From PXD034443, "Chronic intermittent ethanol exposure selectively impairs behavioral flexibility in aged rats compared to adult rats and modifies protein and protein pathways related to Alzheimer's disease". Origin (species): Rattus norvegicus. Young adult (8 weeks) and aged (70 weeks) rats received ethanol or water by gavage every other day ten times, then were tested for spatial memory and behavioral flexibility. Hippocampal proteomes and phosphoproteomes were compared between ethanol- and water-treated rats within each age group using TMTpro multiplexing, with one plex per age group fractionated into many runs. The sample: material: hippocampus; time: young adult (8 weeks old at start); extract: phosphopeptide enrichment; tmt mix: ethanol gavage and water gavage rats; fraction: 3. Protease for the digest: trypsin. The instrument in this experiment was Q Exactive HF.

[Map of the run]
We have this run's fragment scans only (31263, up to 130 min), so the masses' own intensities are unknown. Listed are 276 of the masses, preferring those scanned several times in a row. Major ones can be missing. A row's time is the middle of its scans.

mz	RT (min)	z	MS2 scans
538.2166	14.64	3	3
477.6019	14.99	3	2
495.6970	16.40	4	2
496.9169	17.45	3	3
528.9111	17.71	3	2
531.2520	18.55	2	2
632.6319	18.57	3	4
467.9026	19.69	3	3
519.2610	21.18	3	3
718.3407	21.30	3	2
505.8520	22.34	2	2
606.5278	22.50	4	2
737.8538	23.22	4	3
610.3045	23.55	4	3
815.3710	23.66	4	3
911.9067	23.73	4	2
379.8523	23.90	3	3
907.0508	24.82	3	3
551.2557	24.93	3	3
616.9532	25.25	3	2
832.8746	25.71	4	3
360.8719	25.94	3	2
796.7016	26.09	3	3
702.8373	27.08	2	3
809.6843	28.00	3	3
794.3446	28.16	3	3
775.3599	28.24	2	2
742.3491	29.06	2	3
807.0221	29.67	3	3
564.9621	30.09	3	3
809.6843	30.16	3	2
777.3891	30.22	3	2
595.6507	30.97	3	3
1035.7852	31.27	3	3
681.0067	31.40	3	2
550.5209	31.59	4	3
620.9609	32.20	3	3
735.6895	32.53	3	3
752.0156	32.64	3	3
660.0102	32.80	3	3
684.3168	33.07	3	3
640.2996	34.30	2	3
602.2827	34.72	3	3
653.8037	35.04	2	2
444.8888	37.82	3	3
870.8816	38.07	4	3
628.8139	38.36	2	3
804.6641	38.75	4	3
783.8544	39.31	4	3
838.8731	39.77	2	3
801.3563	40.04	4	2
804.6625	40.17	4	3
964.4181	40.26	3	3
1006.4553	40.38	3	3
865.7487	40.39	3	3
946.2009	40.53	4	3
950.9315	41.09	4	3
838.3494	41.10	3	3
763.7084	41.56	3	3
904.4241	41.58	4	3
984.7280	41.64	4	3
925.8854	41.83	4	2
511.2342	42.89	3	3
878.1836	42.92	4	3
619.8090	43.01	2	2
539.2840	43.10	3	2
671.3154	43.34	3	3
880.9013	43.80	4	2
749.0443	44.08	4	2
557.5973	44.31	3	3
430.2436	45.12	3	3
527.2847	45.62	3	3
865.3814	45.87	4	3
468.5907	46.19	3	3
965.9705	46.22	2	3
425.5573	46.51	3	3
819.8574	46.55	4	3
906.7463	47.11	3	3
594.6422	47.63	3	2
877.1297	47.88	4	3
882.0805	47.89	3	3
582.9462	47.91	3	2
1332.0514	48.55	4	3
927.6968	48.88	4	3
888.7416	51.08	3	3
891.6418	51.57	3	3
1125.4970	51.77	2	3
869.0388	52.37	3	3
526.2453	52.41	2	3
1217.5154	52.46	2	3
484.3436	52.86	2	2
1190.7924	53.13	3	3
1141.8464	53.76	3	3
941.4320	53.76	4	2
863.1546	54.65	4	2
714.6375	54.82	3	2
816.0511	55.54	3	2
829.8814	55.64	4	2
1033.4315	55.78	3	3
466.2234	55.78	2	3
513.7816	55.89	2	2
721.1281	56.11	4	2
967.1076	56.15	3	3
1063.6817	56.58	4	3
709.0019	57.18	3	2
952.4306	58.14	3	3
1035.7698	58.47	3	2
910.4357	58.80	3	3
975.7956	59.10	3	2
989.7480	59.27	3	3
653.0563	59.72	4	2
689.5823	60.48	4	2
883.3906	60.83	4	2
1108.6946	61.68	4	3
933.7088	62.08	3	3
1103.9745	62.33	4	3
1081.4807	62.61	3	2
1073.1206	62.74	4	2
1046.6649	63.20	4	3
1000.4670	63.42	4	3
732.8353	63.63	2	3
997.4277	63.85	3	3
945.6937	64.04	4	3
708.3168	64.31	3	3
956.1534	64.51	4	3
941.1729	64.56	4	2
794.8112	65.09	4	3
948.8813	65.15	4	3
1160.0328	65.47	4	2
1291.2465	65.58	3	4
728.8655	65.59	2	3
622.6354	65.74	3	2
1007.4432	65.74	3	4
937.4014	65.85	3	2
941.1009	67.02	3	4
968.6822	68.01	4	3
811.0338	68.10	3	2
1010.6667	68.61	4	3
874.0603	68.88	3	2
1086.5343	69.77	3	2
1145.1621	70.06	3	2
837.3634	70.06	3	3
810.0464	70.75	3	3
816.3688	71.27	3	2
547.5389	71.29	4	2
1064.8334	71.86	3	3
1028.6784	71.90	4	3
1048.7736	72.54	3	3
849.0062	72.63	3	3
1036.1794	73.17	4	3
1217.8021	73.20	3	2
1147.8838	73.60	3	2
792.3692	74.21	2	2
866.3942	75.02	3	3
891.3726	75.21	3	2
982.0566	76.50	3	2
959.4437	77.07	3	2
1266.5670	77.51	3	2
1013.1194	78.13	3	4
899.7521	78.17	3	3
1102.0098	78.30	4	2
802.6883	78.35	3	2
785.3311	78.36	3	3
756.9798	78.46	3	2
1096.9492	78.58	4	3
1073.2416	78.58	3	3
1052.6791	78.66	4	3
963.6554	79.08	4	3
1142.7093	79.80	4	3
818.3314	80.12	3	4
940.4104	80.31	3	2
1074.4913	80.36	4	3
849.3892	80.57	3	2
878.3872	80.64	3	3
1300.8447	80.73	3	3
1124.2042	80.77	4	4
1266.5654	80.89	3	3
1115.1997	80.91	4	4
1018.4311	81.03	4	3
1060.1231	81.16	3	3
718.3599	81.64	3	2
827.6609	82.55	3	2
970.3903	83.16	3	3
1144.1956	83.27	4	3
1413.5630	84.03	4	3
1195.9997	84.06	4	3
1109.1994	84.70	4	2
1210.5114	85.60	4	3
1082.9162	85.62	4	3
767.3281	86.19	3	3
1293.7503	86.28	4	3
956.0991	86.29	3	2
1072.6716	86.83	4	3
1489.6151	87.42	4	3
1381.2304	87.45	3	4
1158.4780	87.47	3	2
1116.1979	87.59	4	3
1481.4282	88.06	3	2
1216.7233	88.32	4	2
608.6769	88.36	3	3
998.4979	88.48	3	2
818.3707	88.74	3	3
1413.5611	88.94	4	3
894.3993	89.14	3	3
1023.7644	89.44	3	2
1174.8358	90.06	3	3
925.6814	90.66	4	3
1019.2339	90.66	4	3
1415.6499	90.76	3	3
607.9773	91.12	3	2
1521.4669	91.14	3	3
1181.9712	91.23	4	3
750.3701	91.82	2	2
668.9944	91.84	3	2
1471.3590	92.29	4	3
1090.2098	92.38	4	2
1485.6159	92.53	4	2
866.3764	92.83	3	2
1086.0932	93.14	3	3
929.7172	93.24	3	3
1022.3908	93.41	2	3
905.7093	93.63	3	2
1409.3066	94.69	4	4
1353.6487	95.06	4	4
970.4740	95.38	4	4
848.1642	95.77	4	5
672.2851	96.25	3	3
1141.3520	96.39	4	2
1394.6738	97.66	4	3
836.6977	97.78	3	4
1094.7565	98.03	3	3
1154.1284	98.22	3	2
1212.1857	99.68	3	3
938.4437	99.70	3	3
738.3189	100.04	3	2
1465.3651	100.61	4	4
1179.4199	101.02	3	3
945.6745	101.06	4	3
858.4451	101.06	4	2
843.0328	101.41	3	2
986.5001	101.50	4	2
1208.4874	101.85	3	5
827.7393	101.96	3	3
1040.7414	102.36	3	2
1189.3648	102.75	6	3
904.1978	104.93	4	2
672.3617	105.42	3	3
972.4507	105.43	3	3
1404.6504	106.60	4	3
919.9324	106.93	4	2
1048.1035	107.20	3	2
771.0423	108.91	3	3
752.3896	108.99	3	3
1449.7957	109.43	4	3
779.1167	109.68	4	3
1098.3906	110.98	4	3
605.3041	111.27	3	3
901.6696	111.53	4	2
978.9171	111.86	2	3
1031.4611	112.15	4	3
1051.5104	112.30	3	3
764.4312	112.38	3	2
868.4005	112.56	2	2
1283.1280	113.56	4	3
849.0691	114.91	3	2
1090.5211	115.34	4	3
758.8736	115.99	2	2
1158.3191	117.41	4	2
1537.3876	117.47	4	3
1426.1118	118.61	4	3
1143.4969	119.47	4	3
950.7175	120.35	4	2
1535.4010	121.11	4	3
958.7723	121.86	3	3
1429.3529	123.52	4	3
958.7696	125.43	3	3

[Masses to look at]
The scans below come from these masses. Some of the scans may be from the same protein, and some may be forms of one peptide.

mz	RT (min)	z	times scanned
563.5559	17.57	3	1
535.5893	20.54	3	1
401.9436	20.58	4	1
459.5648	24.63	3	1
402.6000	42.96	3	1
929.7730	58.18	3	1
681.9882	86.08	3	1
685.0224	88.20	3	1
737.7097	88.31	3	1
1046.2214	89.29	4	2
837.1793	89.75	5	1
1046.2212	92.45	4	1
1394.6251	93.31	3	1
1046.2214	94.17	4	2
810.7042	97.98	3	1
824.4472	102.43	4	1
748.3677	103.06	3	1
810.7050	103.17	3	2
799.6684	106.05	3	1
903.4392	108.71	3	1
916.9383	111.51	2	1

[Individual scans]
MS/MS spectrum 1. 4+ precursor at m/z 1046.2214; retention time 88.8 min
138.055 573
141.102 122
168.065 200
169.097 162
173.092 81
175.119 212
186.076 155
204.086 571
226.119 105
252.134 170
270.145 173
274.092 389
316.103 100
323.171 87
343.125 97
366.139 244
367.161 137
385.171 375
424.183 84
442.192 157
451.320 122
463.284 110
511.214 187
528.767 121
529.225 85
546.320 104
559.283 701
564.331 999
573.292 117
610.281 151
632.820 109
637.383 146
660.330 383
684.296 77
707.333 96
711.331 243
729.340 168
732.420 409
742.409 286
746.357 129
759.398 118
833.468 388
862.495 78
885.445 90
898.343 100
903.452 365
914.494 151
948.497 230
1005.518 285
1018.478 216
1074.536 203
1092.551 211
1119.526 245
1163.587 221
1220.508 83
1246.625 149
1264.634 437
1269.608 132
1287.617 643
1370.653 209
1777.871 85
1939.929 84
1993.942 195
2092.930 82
Peak identities:
ion	m/z
y1	175.119
y5	559.283
y6	660.330
y7	759.398
y9	903.452
y10	1018.478
y11	1119.526
y13	1287.617
b2	463.284
b3	564.331
b5	732.420
b6	833.468
b7	948.497
b8	1005.518
b9	1092.551
b10	1163.587
b11	1264.634
y9-18	885.445
y13-18	1269.608
y14-98	1370.653
b3-18	546.320
b9-18	1074.536
b11-18	1246.625
internal PA-28	141.102
internal PA	169.097
internal AT	173.092
internal ATP-18	252.134
internal ATP	270.145
internal PATD	385.171
internal PATDG	442.192
internal PATDGS	529.225
Interpretation: (tmtpro)-SATPATDGSATPATDGSVT(ph)PATDGSIT(ph)PATDGSVTPATDR
Confidence: 0.35
Next best: (tmtpro)-SATPATDGSATPATDGS(ph)VTPATDGSIT(ph)PATDGSVTPATDR, probability 0.20; (tmtpro)-SATPATDGSATPATDGSVTPATDGS(ph)IT(ph)PATDGSVTPATDR, probability 0.10; (tmtpro)-SATPATDGSATPAT(ph)DGSVTPATDGSIT(ph)PATDGSVTPATDR, probability 0.10
The site of the modification is ambiguous.
Protein: CaM kinase-like vesicle-associated protein (Camkv, Q63092), if the peptide is right

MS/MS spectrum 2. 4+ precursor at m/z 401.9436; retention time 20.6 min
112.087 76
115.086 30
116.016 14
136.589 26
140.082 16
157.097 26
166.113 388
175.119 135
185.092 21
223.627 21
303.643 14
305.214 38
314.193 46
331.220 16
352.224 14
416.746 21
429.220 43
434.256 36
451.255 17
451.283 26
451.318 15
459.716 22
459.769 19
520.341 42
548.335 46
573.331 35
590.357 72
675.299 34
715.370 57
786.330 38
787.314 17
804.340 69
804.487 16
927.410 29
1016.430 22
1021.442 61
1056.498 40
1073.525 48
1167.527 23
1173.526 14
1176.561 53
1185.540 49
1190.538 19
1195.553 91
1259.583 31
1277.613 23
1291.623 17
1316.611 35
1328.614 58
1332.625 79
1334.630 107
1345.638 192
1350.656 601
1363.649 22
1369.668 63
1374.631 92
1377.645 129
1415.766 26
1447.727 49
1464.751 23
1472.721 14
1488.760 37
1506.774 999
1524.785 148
Peak identities:
ion	m/z
y1	175.119
y2	331.220
y2^2	166.113
y3^2	223.627
y4^2	303.643
b1	434.256
b2	590.357
b3^2	352.224
b4^2	416.746
y2-17	314.193
y3-17	429.220
y5-98	675.299
y6-98	804.340
y8-98	1073.525
b2-17	573.331
b5-98^2	451.255
b7-98	1176.561
imm. R-17	112.087
tag ion	305.214
Interpretation: (tmtpro)-ERLES(ph)C(cam)DRR
Confidence: 0.99
Protein: Cytochrome b-c1 complex subunit 6, mitochondrial (Uqcrh, Q5M9I5)

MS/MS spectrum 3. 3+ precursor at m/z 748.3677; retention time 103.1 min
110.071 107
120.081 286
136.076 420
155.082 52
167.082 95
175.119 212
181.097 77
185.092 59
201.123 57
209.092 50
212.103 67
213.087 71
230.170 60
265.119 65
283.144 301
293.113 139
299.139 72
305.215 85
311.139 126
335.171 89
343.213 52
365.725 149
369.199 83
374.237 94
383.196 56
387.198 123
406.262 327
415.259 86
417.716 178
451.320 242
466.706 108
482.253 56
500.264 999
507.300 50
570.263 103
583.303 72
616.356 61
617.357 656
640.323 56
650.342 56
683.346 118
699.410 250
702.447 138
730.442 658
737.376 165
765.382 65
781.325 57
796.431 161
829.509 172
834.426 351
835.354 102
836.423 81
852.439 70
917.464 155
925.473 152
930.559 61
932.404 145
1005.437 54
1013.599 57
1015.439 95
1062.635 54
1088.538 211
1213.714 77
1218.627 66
Peak identities:
ion	m/z
y1	175.119
y4	500.264
y7	835.354
y8	932.404
y8^2	466.706
b1	406.262
b3	617.357
b4	730.442
b5	829.509
b6	930.559
y4-18	482.253
y5-98	583.303
y6-98	640.323
y7-98	737.376
y8-98	834.426
y8-98^2	417.716
y9-18	1015.439
b7-98	1013.599
b9-98	1213.714
a4	702.447
internal PG	155.082
internal VT	201.123
internal PN	212.103
tag ion	305.215
Interpretation: (tmtpro)-TPNIVTT(ph)VTPPGT(ph)PPMR
Confidence: 0.50
Next best: (tmtpro)-TPNIVTTVT(ph)PPGT(ph)PPMR, probability 0.50
The site of the modification is ambiguous.
Protein: Kinase suppressor of ras 2 (Ksr2, M0RBD3)

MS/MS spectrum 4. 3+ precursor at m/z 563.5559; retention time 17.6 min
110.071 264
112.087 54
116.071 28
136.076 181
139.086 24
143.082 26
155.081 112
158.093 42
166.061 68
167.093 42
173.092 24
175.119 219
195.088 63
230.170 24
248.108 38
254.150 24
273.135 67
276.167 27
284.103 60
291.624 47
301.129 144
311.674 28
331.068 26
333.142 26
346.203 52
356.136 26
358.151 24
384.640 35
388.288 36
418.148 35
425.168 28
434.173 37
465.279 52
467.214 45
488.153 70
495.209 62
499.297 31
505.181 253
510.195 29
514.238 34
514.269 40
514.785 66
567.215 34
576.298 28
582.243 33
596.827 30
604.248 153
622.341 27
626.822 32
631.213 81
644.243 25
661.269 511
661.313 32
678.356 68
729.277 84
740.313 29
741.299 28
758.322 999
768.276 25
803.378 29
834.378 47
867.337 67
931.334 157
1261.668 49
Peak identities: no ion series assigned
Interpretation: unknown

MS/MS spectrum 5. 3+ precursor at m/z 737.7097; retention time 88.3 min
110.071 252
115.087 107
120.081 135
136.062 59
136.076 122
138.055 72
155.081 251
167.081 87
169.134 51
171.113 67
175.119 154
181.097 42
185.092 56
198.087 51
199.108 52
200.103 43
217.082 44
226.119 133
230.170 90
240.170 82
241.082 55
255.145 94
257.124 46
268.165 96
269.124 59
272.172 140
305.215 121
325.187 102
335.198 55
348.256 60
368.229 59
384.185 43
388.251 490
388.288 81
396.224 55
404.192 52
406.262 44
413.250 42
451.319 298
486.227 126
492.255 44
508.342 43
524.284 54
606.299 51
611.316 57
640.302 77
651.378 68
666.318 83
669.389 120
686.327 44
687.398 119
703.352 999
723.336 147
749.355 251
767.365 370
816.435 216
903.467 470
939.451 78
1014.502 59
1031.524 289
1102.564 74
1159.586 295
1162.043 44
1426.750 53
Peak identities:
ion	m/z
y1	175.119
y2	272.172
y4	492.255
y5	606.299
y6	703.352
y7	816.435
y8	903.467
y9	1031.524
y10	1102.564
y11	1159.586
y14	1426.750
b1	486.227
b6	939.451
y2-17	255.145
y6-17	686.327
y9-17	1014.502
b3-18	666.318
b4-98	687.398
b4-18	767.365
internal PG	155.081
internal GL	171.113
internal PT-18	181.097
internal PT	199.108
internal AQ	200.103
internal GAQ	257.124
internal PGL	268.165
internal PNG	269.124
internal LPN	325.187
internal PGLGA	396.224
internal PGLGAQ	524.284
imm. Y	136.076
tag ion	305.215
Interpretation: (tmtpro)-T(ph)PTTPGLGAQSLPNGYPR
Confidence: 0.98
Protein: Fibroblast growth factor receptor substrate 2 (Frs2, A0A8I6A9E6)

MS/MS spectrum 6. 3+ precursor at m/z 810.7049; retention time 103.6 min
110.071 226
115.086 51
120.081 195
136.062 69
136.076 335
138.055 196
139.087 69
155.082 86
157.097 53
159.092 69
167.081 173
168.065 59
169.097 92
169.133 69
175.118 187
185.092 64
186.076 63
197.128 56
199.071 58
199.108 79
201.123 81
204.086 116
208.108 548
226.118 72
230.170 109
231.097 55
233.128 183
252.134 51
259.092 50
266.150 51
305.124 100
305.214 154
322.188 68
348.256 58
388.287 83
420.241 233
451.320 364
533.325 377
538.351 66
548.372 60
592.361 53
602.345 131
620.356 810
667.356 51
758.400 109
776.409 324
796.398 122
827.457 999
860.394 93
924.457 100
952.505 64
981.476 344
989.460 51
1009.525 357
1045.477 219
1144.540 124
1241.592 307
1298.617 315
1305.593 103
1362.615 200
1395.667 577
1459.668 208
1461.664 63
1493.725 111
Peak identities:
ion	m/z
y1	175.118
y2	322.188
y6	860.394
y8	1045.477
y10	1305.593
y11	1362.615
y12	1459.668
b1	420.241
b2	533.325
b3	620.356
y5-64	667.356
y6-64	796.398
y7-64	924.457
y8-64	981.476
y9-64	1144.540
y10-64	1241.592
y11-64	1298.617
y12-64	1395.667
b3-18	602.345
b5-98	776.409
a3	592.361
internal PPG	252.134
imm. F	120.081
imm. Y	136.076
tag ion	305.214
Interpretation: (tmtpro)-DLSSS(ph)PPGPYGQEM(ox)YVFR
Confidence: 0.75
Next best: (tmtpro)-DLSS(ph)SPPGPYGQEM(ox)YVFR, probability 0.20
The site of the modification is ambiguous.
Protein: 5'-AMP-activated protein kinase subunit beta-2 (Prkab2, Q9QZH4)

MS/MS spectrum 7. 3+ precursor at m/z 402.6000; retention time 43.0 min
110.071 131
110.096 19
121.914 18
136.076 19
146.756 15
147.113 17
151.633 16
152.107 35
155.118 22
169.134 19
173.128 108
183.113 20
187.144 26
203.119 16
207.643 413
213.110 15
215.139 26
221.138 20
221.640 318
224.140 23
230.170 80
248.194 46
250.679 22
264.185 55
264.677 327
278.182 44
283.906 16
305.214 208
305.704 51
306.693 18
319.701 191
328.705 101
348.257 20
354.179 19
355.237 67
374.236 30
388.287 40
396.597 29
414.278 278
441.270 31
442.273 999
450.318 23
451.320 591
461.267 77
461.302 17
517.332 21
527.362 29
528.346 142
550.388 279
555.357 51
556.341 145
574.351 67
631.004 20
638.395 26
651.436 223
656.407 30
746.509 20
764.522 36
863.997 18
Peak identities: no ion series assigned
Interpretation: no reliable match

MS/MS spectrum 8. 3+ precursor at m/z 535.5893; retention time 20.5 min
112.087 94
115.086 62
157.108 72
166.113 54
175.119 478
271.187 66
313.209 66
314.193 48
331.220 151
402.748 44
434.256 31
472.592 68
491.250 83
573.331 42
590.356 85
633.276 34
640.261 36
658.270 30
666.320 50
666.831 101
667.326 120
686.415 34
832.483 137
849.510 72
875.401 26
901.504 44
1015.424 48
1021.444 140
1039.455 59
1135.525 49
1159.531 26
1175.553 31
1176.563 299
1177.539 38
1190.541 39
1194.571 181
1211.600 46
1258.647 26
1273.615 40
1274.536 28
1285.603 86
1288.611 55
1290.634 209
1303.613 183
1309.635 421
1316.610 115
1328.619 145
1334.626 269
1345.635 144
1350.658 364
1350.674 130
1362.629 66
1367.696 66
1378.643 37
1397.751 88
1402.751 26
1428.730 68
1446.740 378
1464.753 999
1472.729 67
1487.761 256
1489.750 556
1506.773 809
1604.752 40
Same neutral mass as scan 2, in a different charge state and at about the same time. Shared peaks include scan 2's b1, b2, y1, y2 and y2^2.
Peak identities:
ion	m/z
y1	175.119
y2	331.220
y2^2	166.113
b1	434.256
b2	590.356
b4	832.483
b7	1274.536
y1-18	157.108
y2-18	313.209
y2-17	314.193
b2-17	573.331
b3-17	686.415
b5-98	901.504
b7-98	1176.563
b8-98^2	666.831
p	1604.752
imm. R-17	112.087
Interpretation: (tmtpro)-ERLES(ph)C(cam)DRR
Confidence: 0.99
Protein: Cytochrome b-c1 complex subunit 6, mitochondrial (Uqcrh, Q5M9I5)

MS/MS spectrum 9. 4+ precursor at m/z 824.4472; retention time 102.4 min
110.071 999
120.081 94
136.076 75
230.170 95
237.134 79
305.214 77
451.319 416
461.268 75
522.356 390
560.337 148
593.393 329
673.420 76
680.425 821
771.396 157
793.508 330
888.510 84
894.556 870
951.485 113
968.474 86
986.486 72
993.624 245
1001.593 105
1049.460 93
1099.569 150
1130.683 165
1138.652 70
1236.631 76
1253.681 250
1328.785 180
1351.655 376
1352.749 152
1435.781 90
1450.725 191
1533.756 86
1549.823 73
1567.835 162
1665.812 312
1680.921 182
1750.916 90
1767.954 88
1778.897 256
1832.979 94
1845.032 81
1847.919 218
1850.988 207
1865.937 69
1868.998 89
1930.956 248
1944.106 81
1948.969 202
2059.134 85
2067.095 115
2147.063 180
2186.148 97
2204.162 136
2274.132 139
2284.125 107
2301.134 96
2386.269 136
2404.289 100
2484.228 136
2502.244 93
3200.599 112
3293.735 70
Peak identities:
ion	m/z
y1	451.319
y2	522.356
y3	593.393
y4	680.425
y5	793.508
y6	894.556
y7	993.624
y8	1130.683
y10	1328.785
y15	1845.032
y16	1944.106
y17	2059.134
b4	771.396
b6	986.486
b7	1099.569
b8	1236.631
b9	1351.655
b10	1450.725
b12	1665.812
b13	1778.897
b14	1865.937
b20	2502.244
b2-98	461.268
b3-98	560.337
b4-98	673.420
b6-98	888.510
b6-18	968.474
b7-98	1001.593
b8-98	1138.652
b9-98	1253.681
b10-98	1352.749
b11-18	1533.756
b12-98	1567.835
b13-98	1680.921
b14-98	1767.954
b14-18	1847.919
b15-98	1868.998
b15-18	1948.969
b17-98	2067.095
b17-18	2147.063
b18-98	2204.162
b18-18	2284.125
b20-98	2404.289
b20-18	2484.228
internal HV	237.134
imm. H	110.071
tag ion	305.214
Interpretation: (tmtpro)-SS(ph)VLSQLHDVTNLSTPTHVTLSAAK(tmtpro)
Confidence: 0.50
Next best: (tmtpro)-S(ph)SVLSQLHDVTNLSTPTHVTLSAAK(tmtpro), probability 0.45
The site of the modification is ambiguous.
Protein: Isoform XA of Plasma membrane calcium-transporting ATPase 3 (Atp2b3, Q64568-2) (or a close relative)

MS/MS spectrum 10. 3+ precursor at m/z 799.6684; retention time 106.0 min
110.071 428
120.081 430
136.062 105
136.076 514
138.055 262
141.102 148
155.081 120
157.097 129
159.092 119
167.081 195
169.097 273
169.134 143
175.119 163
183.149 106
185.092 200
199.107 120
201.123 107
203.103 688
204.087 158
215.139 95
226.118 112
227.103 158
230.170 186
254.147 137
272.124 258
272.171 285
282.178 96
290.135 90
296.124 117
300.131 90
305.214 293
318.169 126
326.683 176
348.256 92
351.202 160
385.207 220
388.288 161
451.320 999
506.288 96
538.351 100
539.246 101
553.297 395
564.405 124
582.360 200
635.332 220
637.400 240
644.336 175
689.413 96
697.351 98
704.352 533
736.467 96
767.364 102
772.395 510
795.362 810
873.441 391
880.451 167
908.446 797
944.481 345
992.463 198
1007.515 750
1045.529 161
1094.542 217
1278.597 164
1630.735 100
Peak identities:
ion	m/z
y2	203.103
b2	506.288
b3	635.332
b4	795.362
b5	908.446
b6	1007.515
b7	1094.542
y2-18	185.092
y3-98	272.124
y4-98	385.207
y6-98	553.297
y8-98	697.351
b9-98	1278.597
a4	767.364
a5	880.451
internal PEGSPA	539.246
tag ion	305.214
Interpretation: (tmtpro)-SNEC(cam)LVSDS(ph)PEGSPALS(ph)PS
Confidence: 0.70
Next best: (tmtpro)-SNEC(cam)LVSDS(ph)PEGS(ph)PALSPS, probability 0.25
The site of the modification is ambiguous.
Protein: RUN domain-containing protein 3A (Rundc3a, A6HJI8)

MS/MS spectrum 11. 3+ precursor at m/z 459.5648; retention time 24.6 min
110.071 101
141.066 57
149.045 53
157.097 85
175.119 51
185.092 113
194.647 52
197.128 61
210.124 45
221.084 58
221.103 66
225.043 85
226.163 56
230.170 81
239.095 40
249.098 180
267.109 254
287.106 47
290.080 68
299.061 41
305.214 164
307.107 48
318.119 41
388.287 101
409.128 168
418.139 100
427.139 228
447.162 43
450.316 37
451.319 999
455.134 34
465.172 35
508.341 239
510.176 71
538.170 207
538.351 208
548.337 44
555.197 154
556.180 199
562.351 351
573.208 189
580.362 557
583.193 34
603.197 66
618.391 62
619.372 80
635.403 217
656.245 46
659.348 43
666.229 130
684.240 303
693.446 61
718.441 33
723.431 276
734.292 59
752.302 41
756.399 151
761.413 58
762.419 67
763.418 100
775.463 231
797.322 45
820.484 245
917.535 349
Peak identities:
ion	m/z
y1	451.319
y1^2	226.163
y2	580.362
y3	693.446
b2	267.109
b3	427.139
b4	556.180
b5	684.240
b6	797.322
y2-18	562.351
b2-18	249.098
b3-18	409.128
b4-18	538.170
b5-18	666.229
a5	656.245
internal C(cam)E	290.080
internal C(cam)EQ	418.139
internal HC(cam)EQ	555.197
imm. H	110.071
tag ion	305.214
Interpretation: EHC(cam)EQLEK(tmtpro)
Confidence: 0.99
Protein: Cytochrome b-c1 complex subunit 6, mitochondrial (Uqcrh, Q5M9I5)

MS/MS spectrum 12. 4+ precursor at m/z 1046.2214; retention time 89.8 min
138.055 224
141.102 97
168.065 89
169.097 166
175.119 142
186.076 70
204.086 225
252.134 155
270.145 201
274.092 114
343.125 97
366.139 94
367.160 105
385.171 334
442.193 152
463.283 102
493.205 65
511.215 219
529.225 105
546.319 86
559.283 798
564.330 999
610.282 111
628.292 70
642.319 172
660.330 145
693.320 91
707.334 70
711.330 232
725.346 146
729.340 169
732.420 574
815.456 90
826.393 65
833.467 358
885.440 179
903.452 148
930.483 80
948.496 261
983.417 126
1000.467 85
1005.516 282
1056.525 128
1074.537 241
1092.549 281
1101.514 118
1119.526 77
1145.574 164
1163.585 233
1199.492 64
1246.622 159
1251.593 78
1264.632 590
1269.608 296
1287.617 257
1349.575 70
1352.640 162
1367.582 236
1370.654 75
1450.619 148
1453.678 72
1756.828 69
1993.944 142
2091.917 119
Peak identities:
ion	m/z
y1	175.119
y5	559.283
y6	660.330
y9	983.417
y11	1199.492
y13	1367.582
b2	463.283
b3	564.330
b5	732.420
b6	833.467
b7	948.496
b8	1005.516
b9	1092.549
b10	1163.585
b11	1264.632
y6-18	642.319
y9-98	885.440
y10-98	1000.467
y11-98	1101.514
y13-98	1269.608
y13-18	1349.575
y14-98	1370.654
y14-18	1450.619
y21-98	2091.917
b3-18	546.319
b6-18	815.456
b7-18	930.483
b9-18	1074.537
b10-18	1145.574
b11-18	1246.622
internal PA-28	141.102
internal PA	169.097
internal ATP-18	252.134
internal ATP	270.145
internal PATD	385.171
internal PATDG	442.193
internal PATDGS	529.225
Interpretation: (tmtpro)-SATPATDGSATPATDGSVTPATDGS(ph)ITPATDGS(ph)VTPATDR
Confidence: 0.15
Next best: (tmtpro)-SATPATDGSATPATDGSVTPATDGSIT(ph)PATDGS(ph)VTPATDR, probability 0.10; (tmtpro)-SATPATDGSATPATDGSVTPATDGS(ph)ITPATDGSVT(ph)PATDR, probability 0.10; (tmtpro)-SATPATDGSATPATDGSVTPATDGSIT(ph)PATDGSVT(ph)PATDR, probability 0.10
The site of the modification is ambiguous.
Protein: CaM kinase-like vesicle-associated protein (Camkv, Q63092), if the peptide is right

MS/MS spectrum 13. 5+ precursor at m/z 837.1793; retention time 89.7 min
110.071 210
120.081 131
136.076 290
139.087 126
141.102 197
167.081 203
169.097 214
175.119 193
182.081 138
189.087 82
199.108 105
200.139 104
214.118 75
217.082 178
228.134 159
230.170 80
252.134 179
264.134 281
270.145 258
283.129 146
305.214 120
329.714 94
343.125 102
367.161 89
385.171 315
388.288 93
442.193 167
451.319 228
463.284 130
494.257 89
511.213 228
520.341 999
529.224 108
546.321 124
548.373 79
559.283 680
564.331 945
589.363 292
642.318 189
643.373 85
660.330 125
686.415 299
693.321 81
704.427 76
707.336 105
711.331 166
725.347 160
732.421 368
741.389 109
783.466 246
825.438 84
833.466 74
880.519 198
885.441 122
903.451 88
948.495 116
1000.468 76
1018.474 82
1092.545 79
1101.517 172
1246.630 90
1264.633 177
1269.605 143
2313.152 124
Peak identities:
ion	m/z
y1	175.119
y5	559.283
b2	463.284
b3	564.331
b5	732.421
b6	833.466
b7	948.495
b9	1092.545
b11	1264.633
y6-98	642.318
y7-98	741.389
y9-98	885.441
y10-98	1000.468
y11-98	1101.517
y13-98	1269.605
b3-18	546.321
b4-18	643.373
b11-18	1246.630
a5	704.427
internal ATP-18	252.134
internal ATP	270.145
internal PATD	385.171
internal PATDG	442.193
internal PATDGS	529.224
tag ion	305.214
Interpretation: (tmtpro)-SATPATDGSATPATDGSVTPATDGSIT(ph)PATDGSVT(ph)PATDR
Confidence: 0.20
Next best: (tmtpro)-SATPATDGSATPATDGSVT(ph)PATDGSITPATDGSVT(ph)PATDR, probability 0.15; (tmtpro)-SATPATDGSATPATDGSVTPATDGSIT(ph)PAT(ph)DGSVTPATDR, probability 0.10; (tmtpro)-SATPATDGSATPATDGSVTPATDGS(ph)ITPATDGSVT(ph)PATDR, probability 0.05
The site of the modification is ambiguous.
Protein: CaM kinase-like vesicle-associated protein (Camkv, Q63092), if the peptide is right

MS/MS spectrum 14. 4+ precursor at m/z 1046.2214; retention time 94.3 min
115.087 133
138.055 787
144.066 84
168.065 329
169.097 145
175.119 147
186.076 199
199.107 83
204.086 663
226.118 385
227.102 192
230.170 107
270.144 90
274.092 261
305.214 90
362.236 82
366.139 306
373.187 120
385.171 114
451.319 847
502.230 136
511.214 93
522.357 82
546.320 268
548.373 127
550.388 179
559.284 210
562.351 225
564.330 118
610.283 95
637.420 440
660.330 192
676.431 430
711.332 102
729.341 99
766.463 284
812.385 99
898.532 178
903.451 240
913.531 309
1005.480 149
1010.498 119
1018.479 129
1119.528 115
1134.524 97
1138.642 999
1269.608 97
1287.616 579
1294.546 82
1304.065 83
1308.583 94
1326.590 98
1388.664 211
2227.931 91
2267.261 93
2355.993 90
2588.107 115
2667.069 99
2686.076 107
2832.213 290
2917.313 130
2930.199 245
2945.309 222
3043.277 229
Peak identities:
ion	m/z
y1	175.119
y5	559.284
y6	660.330
y9	903.451
y10	1018.479
y11	1119.528
y13	1287.616
y14	1388.664
b5	812.385
y3-18	373.187
y13-18	1269.608
b3-98	546.320
b11-98	1326.590
tag ion	305.214
Interpretation: (tmtpro)-SAT(ph)PATDGSAT(ph)PATDGSVTPATDGSITPATDGSVTPATDR
Confidence: 0.25
Next best: (tmtpro)-SAT(ph)PATDGS(ph)ATPATDGSVTPATDGSITPATDGSVTPATDR, probability 0.15; (tmtpro)-SAT(ph)PAT(ph)DGSATPATDGSVTPATDGSITPATDGSVTPATDR, probability 0.10; (tmtpro)-SAT(ph)PATDGSATPATDGSVT(ph)PATDGSITPATDGSVTPATDR, probability 0.05
The site of the modification is ambiguous.
Protein: CaM kinase-like vesicle-associated protein (Camkv, Q63092), if the peptide is right

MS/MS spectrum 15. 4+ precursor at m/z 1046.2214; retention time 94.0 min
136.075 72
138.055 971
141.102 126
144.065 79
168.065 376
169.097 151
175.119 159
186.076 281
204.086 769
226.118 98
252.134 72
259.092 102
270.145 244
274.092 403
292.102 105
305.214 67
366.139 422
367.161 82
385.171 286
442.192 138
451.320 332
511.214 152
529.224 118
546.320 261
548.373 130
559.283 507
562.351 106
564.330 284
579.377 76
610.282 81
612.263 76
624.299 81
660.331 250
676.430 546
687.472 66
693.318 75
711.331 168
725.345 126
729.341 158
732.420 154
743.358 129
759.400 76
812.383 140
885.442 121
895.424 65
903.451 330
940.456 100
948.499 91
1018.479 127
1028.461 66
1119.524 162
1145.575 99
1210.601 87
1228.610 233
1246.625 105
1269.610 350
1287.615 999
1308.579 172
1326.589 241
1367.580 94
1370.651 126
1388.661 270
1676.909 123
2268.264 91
Peak identities:
ion	m/z
y1	175.119
y5	559.283
y6	660.331
y7	759.400
y9	903.451
y10	1018.479
y11	1119.524
y13	1287.615
y14	1388.661
b3	564.330
b5	732.420
b7	948.499
y9-18	885.442
y13-18	1269.610
y14-18	1370.651
b3-18	546.320
b10-98	1145.575
b11-98	1246.625
b11-18	1326.589
internal ATP-18	252.134
internal ATP	270.145
internal PATD	385.171
internal PATDG	442.192
internal PATDGS	529.224
tag ion	305.214
Interpretation: (tmtpro)-SATPATDGS(ph)ATPATDGSVT(ph)PATDGSITPATDGSVTPATDR
Confidence: 0.10
Next best: (tmtpro)-SATPAT(ph)DGSATPATDGSVT(ph)PATDGSITPATDGSVTPATDR, probability 0.10; (tmtpro)-SATPATDGS(ph)AT(ph)PATDGSVTPATDGSITPATDGSVTPATDR, probability 0.05; (tmtpro)-SATPATDGS(ph)ATPATDGSVTPATDGSIT(ph)PATDGSVTPATDR, probability 0.05
The site of the modification is ambiguous.
Protein: CaM kinase-like vesicle-associated protein (Camkv, Q63092), if the peptide is right

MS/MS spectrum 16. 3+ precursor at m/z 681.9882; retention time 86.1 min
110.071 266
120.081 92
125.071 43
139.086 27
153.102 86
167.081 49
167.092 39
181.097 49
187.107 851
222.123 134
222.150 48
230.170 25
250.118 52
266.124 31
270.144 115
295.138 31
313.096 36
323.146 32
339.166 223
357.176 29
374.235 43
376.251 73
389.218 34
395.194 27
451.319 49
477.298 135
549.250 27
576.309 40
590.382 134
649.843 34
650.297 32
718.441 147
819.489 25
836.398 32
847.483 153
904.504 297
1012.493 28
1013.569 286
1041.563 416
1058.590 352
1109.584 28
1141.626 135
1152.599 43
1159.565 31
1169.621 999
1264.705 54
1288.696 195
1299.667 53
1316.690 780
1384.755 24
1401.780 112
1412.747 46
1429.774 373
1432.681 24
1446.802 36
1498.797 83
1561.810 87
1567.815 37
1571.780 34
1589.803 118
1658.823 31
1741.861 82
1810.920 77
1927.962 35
Peak identities:
ion	m/z
y2	187.107
b1	376.251
b2	477.298
b3	590.382
b4	718.441
b5	847.483
b6	904.504
b7	1041.563
b8	1169.621
b9	1316.690
b10	1429.774
b11	1589.803
y3-98	270.144
y4-98	357.176
b8-17	1152.599
b8-18^2	576.309
b9-17	1299.667
b9-18^2	649.843
b10-17	1412.747
b11-18	1571.780
b12-18	1658.823
a5	819.489
a7	1013.569
a8	1141.626
a9	1288.696
a10	1401.780
a11	1561.810
internal HQ	266.124
internal GHQ	323.146
internal QFL	389.218
internal QFLC(cam)	549.250
imm. H	110.071
imm. F	120.081
Interpretation: (tmtpro)-ATLQEGHQFLC(cam)ST(ph)PA
Confidence: 0.80
Next best: (tmtpro)-ATLQEGHQFLC(cam)S(ph)TPA, probability 0.15
The site of the modification is ambiguous.
Protein: Bis(5'-nucleosyl)-tetraphosphatase [asymmetrical] (Nudt2, Q6PEC0)

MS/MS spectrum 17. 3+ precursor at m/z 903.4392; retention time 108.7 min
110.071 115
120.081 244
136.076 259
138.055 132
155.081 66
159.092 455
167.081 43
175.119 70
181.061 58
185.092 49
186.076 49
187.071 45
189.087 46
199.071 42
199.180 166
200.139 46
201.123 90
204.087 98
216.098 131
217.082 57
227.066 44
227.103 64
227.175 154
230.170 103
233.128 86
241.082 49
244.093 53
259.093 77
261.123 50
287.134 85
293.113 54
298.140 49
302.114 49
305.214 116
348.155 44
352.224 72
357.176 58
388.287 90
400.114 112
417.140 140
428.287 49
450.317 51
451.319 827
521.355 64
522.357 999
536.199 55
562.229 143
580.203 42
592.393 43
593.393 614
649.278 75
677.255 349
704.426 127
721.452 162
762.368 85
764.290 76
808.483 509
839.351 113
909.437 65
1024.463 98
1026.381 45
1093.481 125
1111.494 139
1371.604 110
Peak identities:
ion	m/z
y1	451.319
y2	522.357
y3	593.393
y4	721.452
y5	808.483
b2	227.175
b7	762.368
b8	909.437
b9	1024.463
b10	1111.494
b12	1371.604
y4-17	704.426
b10-18	1093.481
a2	199.180
internal SP-18	167.081
internal SP	185.092
internal IS	201.123
internal SQ	216.098
internal PY-28	233.128
internal AGD	244.093
internal PY	261.123
internal SQA	287.134
internal YE	293.113
internal WD	302.114
internal SPY	348.155
internal LAGD	357.176
internal WDD	417.140
internal PYWD	562.229
internal YWDD	580.203
internal PYWDD	677.255
imm. F	120.081
imm. Y	136.076
imm. W	159.092
tag ion	305.214
Interpretation: ILAGDYEFDSPYWDDISQAAK(tmtpro)
Confidence: 0.99
Protein: CaM kinase-like vesicle-associated protein (Camkv, Q63092)

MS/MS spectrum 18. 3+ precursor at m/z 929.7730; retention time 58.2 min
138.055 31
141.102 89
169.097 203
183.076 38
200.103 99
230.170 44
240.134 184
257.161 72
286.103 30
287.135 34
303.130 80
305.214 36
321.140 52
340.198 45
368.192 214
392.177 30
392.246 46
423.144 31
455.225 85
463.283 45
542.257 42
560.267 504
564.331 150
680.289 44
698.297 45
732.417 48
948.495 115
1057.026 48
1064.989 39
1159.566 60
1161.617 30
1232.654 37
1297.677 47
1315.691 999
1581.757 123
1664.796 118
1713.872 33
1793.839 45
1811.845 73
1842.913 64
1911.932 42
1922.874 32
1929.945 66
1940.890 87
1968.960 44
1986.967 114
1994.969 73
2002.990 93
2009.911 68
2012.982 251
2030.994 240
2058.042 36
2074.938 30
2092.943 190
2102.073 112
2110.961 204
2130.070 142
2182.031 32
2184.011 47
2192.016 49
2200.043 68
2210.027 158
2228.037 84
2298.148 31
Peak identities:
ion	m/z
y3	321.140
y4	392.177
y6	560.267
b1	392.246
b2	463.283
b3	564.331
b5	732.417
b7	948.495
b9	1161.617
b10	1232.654
b13	1581.757
b15	1811.845
b16	1940.890
b18^2	1064.989
b19	2228.037
y3-18	303.130
y6-18	542.257
b11-98	1315.691
b14-18	1664.796
b15-98	1713.872
b15-18	1793.839
b16-98	1842.913
b16-18	1922.874
b17-98	1929.945
b17-18	2009.911
b18-98	2030.994
b18-18	2110.961
b19-98	2130.070
b19-18	2210.027
b21-98	2298.148
a19	2200.043
internal PA-28	141.102
internal PA	169.097
internal AQ	200.103
internal PAA	240.134
internal AQS	287.135
internal PAAQ	368.192
internal PAAQS	455.225
tag ion	305.214
Interpretation: (tmtpro)-SATPATDGRAT(ph)PATEESTVPAAQSS
Confidence: 0.98
Protein: CaM kinase-like vesicle-associated protein (Camkv, Q63092)

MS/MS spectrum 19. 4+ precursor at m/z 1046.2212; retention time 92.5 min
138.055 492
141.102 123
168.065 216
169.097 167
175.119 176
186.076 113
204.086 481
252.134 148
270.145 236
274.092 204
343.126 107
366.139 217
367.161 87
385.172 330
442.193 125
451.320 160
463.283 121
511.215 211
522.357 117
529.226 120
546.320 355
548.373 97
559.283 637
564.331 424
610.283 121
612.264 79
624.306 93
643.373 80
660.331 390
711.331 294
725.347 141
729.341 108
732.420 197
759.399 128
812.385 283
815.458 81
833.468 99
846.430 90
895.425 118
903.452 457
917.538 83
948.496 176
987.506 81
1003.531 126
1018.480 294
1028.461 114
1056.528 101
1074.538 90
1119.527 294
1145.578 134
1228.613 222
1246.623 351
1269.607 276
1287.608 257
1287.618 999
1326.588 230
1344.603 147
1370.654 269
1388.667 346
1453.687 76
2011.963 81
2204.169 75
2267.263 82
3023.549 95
Peak identities:
ion	m/z
y1	175.119
y5	559.283
y6	660.331
y7	759.399
y8	846.430
y9	903.452
y10	1018.480
y11	1119.527
y13	1287.618
b2	463.283
b3	564.331
b5	732.420
b6	833.468
b7	948.496
b11	1344.603
y13-18	1269.607
y14-98	1370.654
y21-98	2011.963
b3-18	546.320
b4-18	643.373
b6-18	815.458
b8-18	987.506
b9-98	1074.538
b10-98	1145.578
b11-98	1246.623
b11-18	1326.588
internal PA-28	141.102
internal PA	169.097
internal ATP-18	252.134
internal ATP	270.145
internal PATD	385.172
internal PATDG	442.193
internal PATDGS	529.226
Interpretation: (tmtpro)-SATPATDGS(ph)ATPATDGSVTPATDGSIT(ph)PATDGSVTPATDR
Confidence: 0.30
Next best: (tmtpro)-SATPATDGS(ph)ATPATDGSVTPATDGS(ph)ITPATDGSVTPATDR, probability 0.15; (tmtpro)-SATPATDGS(ph)ATPATDGSVT(ph)PATDGSITPATDGSVTPATDR, probability 0.15; (tmtpro)-SATPATDGS(ph)ATPATDGS(ph)VTPATDGSITPATDGSVTPATDR, probability 0.10
The site of the modification is ambiguous.
Protein: CaM kinase-like vesicle-associated protein (Camkv, Q63092), if the peptide is right

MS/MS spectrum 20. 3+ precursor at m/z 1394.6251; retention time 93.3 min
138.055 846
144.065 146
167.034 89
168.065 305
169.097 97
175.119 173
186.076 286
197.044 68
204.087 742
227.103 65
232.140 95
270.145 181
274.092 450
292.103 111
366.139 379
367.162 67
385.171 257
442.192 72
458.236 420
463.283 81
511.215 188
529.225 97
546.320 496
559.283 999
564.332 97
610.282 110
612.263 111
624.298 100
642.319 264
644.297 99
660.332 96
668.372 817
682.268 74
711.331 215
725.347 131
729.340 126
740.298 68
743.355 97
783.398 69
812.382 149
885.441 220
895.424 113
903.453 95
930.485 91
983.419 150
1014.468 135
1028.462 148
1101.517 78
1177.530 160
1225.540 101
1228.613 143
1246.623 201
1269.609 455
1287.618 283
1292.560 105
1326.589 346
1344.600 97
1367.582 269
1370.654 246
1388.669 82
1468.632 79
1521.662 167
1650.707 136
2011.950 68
Peak identities:
ion	m/z
y1	175.119
y5	559.283
y6	740.298
y9	983.419
y13	1367.582
y14	1468.632
b2	463.283
b3	644.297
b5	812.382
b7	1028.462
b11	1344.600
y6-98	642.319
y9-98	885.441
y11-98	1101.517
y13-98	1269.609
y14-98	1370.654
y21-98	2011.950
b3-98	546.320
b6-18	895.424
b7-98	930.485
b10-18	1225.540
b11-98	1246.623
b11-18	1326.589
internal PAT	270.145
internal PATD	385.171
internal PATDG	442.192
internal PATDGS	529.225
Interpretation: (tmtpro)-SAT(ph)PATDGSATPATDGSVTPATDGSITPATDGSVT(ph)PATDR
Confidence: 0.85
Protein: CaM kinase-like vesicle-associated protein (Camkv, Q63092)

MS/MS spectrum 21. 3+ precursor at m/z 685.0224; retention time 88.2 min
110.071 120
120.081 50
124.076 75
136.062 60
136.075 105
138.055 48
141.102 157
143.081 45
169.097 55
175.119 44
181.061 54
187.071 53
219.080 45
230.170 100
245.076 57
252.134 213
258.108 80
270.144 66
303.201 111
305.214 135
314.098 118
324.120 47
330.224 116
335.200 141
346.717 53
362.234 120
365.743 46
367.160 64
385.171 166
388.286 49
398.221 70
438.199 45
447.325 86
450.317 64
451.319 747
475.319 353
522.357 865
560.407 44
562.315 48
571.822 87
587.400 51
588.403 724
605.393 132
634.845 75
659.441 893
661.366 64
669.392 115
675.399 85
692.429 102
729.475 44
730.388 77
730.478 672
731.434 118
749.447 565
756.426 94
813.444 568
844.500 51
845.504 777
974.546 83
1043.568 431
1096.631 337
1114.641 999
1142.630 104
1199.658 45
Peak identities:
ion	m/z
y1	451.319
y2	522.357
y3	669.392
y3^2	335.200
y4	756.426
y5	813.444
b1	362.234
b2	475.319
b3	588.403
b4	659.441
b5	730.478
b6	845.504
b7	974.546
y3-64	605.393
y3-64^2	303.201
y4-64	692.429
y5-64	749.447
y5-18^2	398.221
b8-98	1043.568
b9-98	1142.630
b10-98	1199.658
a2	447.325
a3	560.407
internal AA	143.081
internal AD	187.071
internal M(ox)A	219.080
internal DE	245.076
internal AAD	258.108
tag ion	305.214
Interpretation: (tmtpro)-GILAADES(ph)VGSM(ox)AK(tmtpro)
Confidence: 0.99
Protein: Fructose-bisphosphate aldolase C (Aldoc, P09117)

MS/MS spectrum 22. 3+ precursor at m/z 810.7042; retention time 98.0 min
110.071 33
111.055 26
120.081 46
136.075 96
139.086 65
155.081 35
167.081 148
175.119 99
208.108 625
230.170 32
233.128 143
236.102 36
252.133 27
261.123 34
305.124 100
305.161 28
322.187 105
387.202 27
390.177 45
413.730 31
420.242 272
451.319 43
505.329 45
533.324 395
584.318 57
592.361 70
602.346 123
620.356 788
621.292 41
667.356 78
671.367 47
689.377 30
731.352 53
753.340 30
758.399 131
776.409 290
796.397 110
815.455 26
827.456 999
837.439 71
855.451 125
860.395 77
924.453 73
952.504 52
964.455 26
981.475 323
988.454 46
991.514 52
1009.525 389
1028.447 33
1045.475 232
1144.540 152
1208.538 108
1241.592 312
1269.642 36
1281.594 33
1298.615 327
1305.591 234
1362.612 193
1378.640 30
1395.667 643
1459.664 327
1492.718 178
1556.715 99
Peak identities:
ion	m/z
y1	175.119
y2	322.187
y4	584.318
y5	731.352
y6	860.395
y7	988.454
y8	1045.475
y9	1208.538
y10	1305.591
y11	1362.612
y12	1459.664
y13	1556.715
b1	420.242
b2	533.324
b3	620.356
y2-17	305.161
y5-64	667.356
y6-64	796.397
y7-64	924.453
y8-64	981.475
y8-17	1028.447
y9-64	1144.540
y10-64	1241.592
y11-64	1298.615
y12-64	1395.667
y13-64	1492.718
b3-18	602.346
b4-18	689.377
b5-98	776.409
a2	505.329
a3	592.361
internal PG	155.081
internal PY-28	233.128
internal PPG	252.133
internal PY	261.123
imm. F	120.081
imm. Y	136.075
Interpretation: (tmtpro)-DLSSS(ph)PPGPYGQEM(ox)YVFR
Confidence: 0.85
Next best: (tmtpro)-DLSS(ph)SPPGPYGQEM(ox)YVFR, probability 0.15
The site of the modification is ambiguous.
Protein: 5'-AMP-activated protein kinase subunit beta-2 (Prkab2, Q9QZH4)

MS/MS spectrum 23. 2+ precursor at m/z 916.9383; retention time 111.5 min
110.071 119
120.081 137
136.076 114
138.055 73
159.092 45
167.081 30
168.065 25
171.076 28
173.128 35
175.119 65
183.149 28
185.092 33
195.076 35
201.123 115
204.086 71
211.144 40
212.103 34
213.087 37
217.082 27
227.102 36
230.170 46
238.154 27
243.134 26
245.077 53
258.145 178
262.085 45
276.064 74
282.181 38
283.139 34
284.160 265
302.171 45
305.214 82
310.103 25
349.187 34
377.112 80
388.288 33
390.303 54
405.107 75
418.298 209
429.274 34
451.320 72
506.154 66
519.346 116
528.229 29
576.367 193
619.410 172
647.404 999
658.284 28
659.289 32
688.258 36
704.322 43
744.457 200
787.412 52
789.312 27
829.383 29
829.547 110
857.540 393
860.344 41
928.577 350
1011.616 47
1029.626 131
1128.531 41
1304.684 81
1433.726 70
Peak identities:
ion	m/z
b1	418.298
b2	519.346
b3	576.367
b4	647.404
b5	744.457
b6	857.540
b7	928.577
b8	1029.626
b10	1304.684
b11	1433.726
y2-98	201.123
y3-98	302.171
b8-18	1011.616
a1	390.303
a4	619.410
a6	829.547
internal PL-28	183.149
internal PL	211.144
internal DE-28	217.082
internal DE	245.077
internal TC(cam)	262.085
internal C(cam)D	276.064
internal APL	282.181
internal TC(cam)D	377.112
internal C(cam)DE	405.107
internal TC(cam)DE	506.154
internal PLATC(cam)D	658.284
tag ion	305.214
Interpretation: (tmtpro)-LTGAPLATC(cam)DETS(ph)I
Confidence: 0.80
Next best: (tmtpro)-LTGAPLATC(cam)DET(ph)SI, probability 0.15
The site of the modification is ambiguous.
Protein: Semaphorin-4F (Sema4f, Q9Z143)

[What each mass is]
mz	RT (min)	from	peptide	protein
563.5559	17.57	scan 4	unlabelled	-
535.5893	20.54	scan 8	(tmtpro)-ERLES(ph)C(cam)DRR	Uqcrh
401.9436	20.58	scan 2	(tmtpro)-ERLES(ph)C(cam)DRR	Uqcrh
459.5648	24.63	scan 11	EHC(cam)EQLEK(tmtpro)	Uqcrh
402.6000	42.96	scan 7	unlabelled	-
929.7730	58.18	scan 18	(tmtpro)-SATPATDGRAT(ph)PATEESTVPAAQSS	Camkv
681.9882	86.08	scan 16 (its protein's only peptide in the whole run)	(tmtpro)-ATLQEGHQFLC(cam)ST(ph)PA (site uncertain)	Nudt2 (rests on one peptide)
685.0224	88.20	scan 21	(tmtpro)-GILAADES(ph)VGSM(ox)AK(tmtpro)	Aldoc
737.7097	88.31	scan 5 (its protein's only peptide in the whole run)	(tmtpro)-T(ph)PTTPGLGAQSLPNGYPR	Frs2 (rests on one peptide)
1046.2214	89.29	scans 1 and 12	(tmtpro)-SATPATDGSATPATDGSVT(ph)PATDGSIT(ph)PATDGSVTPATDR (only a guess)	Camkv, if the peptide is right
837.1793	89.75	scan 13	(tmtpro)-SATPATDGSATPATDGSVTPATDGSIT(ph)PATDGSVT(ph)PATDR (only a guess)	Camkv, if the peptide is right
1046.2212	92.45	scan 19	(tmtpro)-SATPATDGS(ph)ATPATDGSVTPATDGSIT(ph)PATDGSVTPATDR (only a guess)	Camkv, if the peptide is right
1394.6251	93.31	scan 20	(tmtpro)-SAT(ph)PATDGSATPATDGSVTPATDGSITPATDGSVT(ph)PATDR	Camkv
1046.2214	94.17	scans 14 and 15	(tmtpro)-SAT(ph)PATDGSAT(ph)PATDGSVTPATDGSITPATDGSVTPATDR (only a guess)	Camkv, if the peptide is right
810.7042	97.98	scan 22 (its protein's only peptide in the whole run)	(tmtpro)-DLSSS(ph)PPGPYGQEM(ox)YVFR (site uncertain)	Prkab2 (rests on one peptide)
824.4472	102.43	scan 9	(tmtpro)-SS(ph)VLSQLHDVTNLSTPTHVTLSAAK(tmtpro) (site uncertain)	Atp2b3 (or a close relative)
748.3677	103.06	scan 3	(tmtpro)-TPNIVTT(ph)VTPPGT(ph)PPMR (site uncertain)	Ksr2
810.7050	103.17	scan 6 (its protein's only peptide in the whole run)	(tmtpro)-DLSSS(ph)PPGPYGQEM(ox)YVFR (site uncertain)	Prkab2 (rests on one peptide)
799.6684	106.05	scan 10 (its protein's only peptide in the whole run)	(tmtpro)-SNEC(cam)LVSDS(ph)PEGSPALS(ph)PS (site uncertain)	Rundc3a (rests on one peptide)
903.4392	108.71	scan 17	ILAGDYEFDSPYWDDISQAAK(tmtpro)	Camkv
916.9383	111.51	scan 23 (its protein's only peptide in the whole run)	(tmtpro)-LTGAPLATC(cam)DETS(ph)I (site uncertain)	Sema4f (rests on one peptide)

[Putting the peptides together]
- Scans 2, 8 and 11: 2 peptides of Cytochrome b-c1 complex subunit 6, mitochondrial (Uqcrh, Q5M9I5). These scans cover residues 33-40 and 46-54 of its 89 residues.
- Scans 17, 18 and 20: 3 peptides of CaM kinase-like vesicle-associated protein (Camkv, Q63092). These scans cover residues 240-260 and 388-452 of its 504 residues. Scans 1, 12, 13, 14, 15 and 19 may belong here too.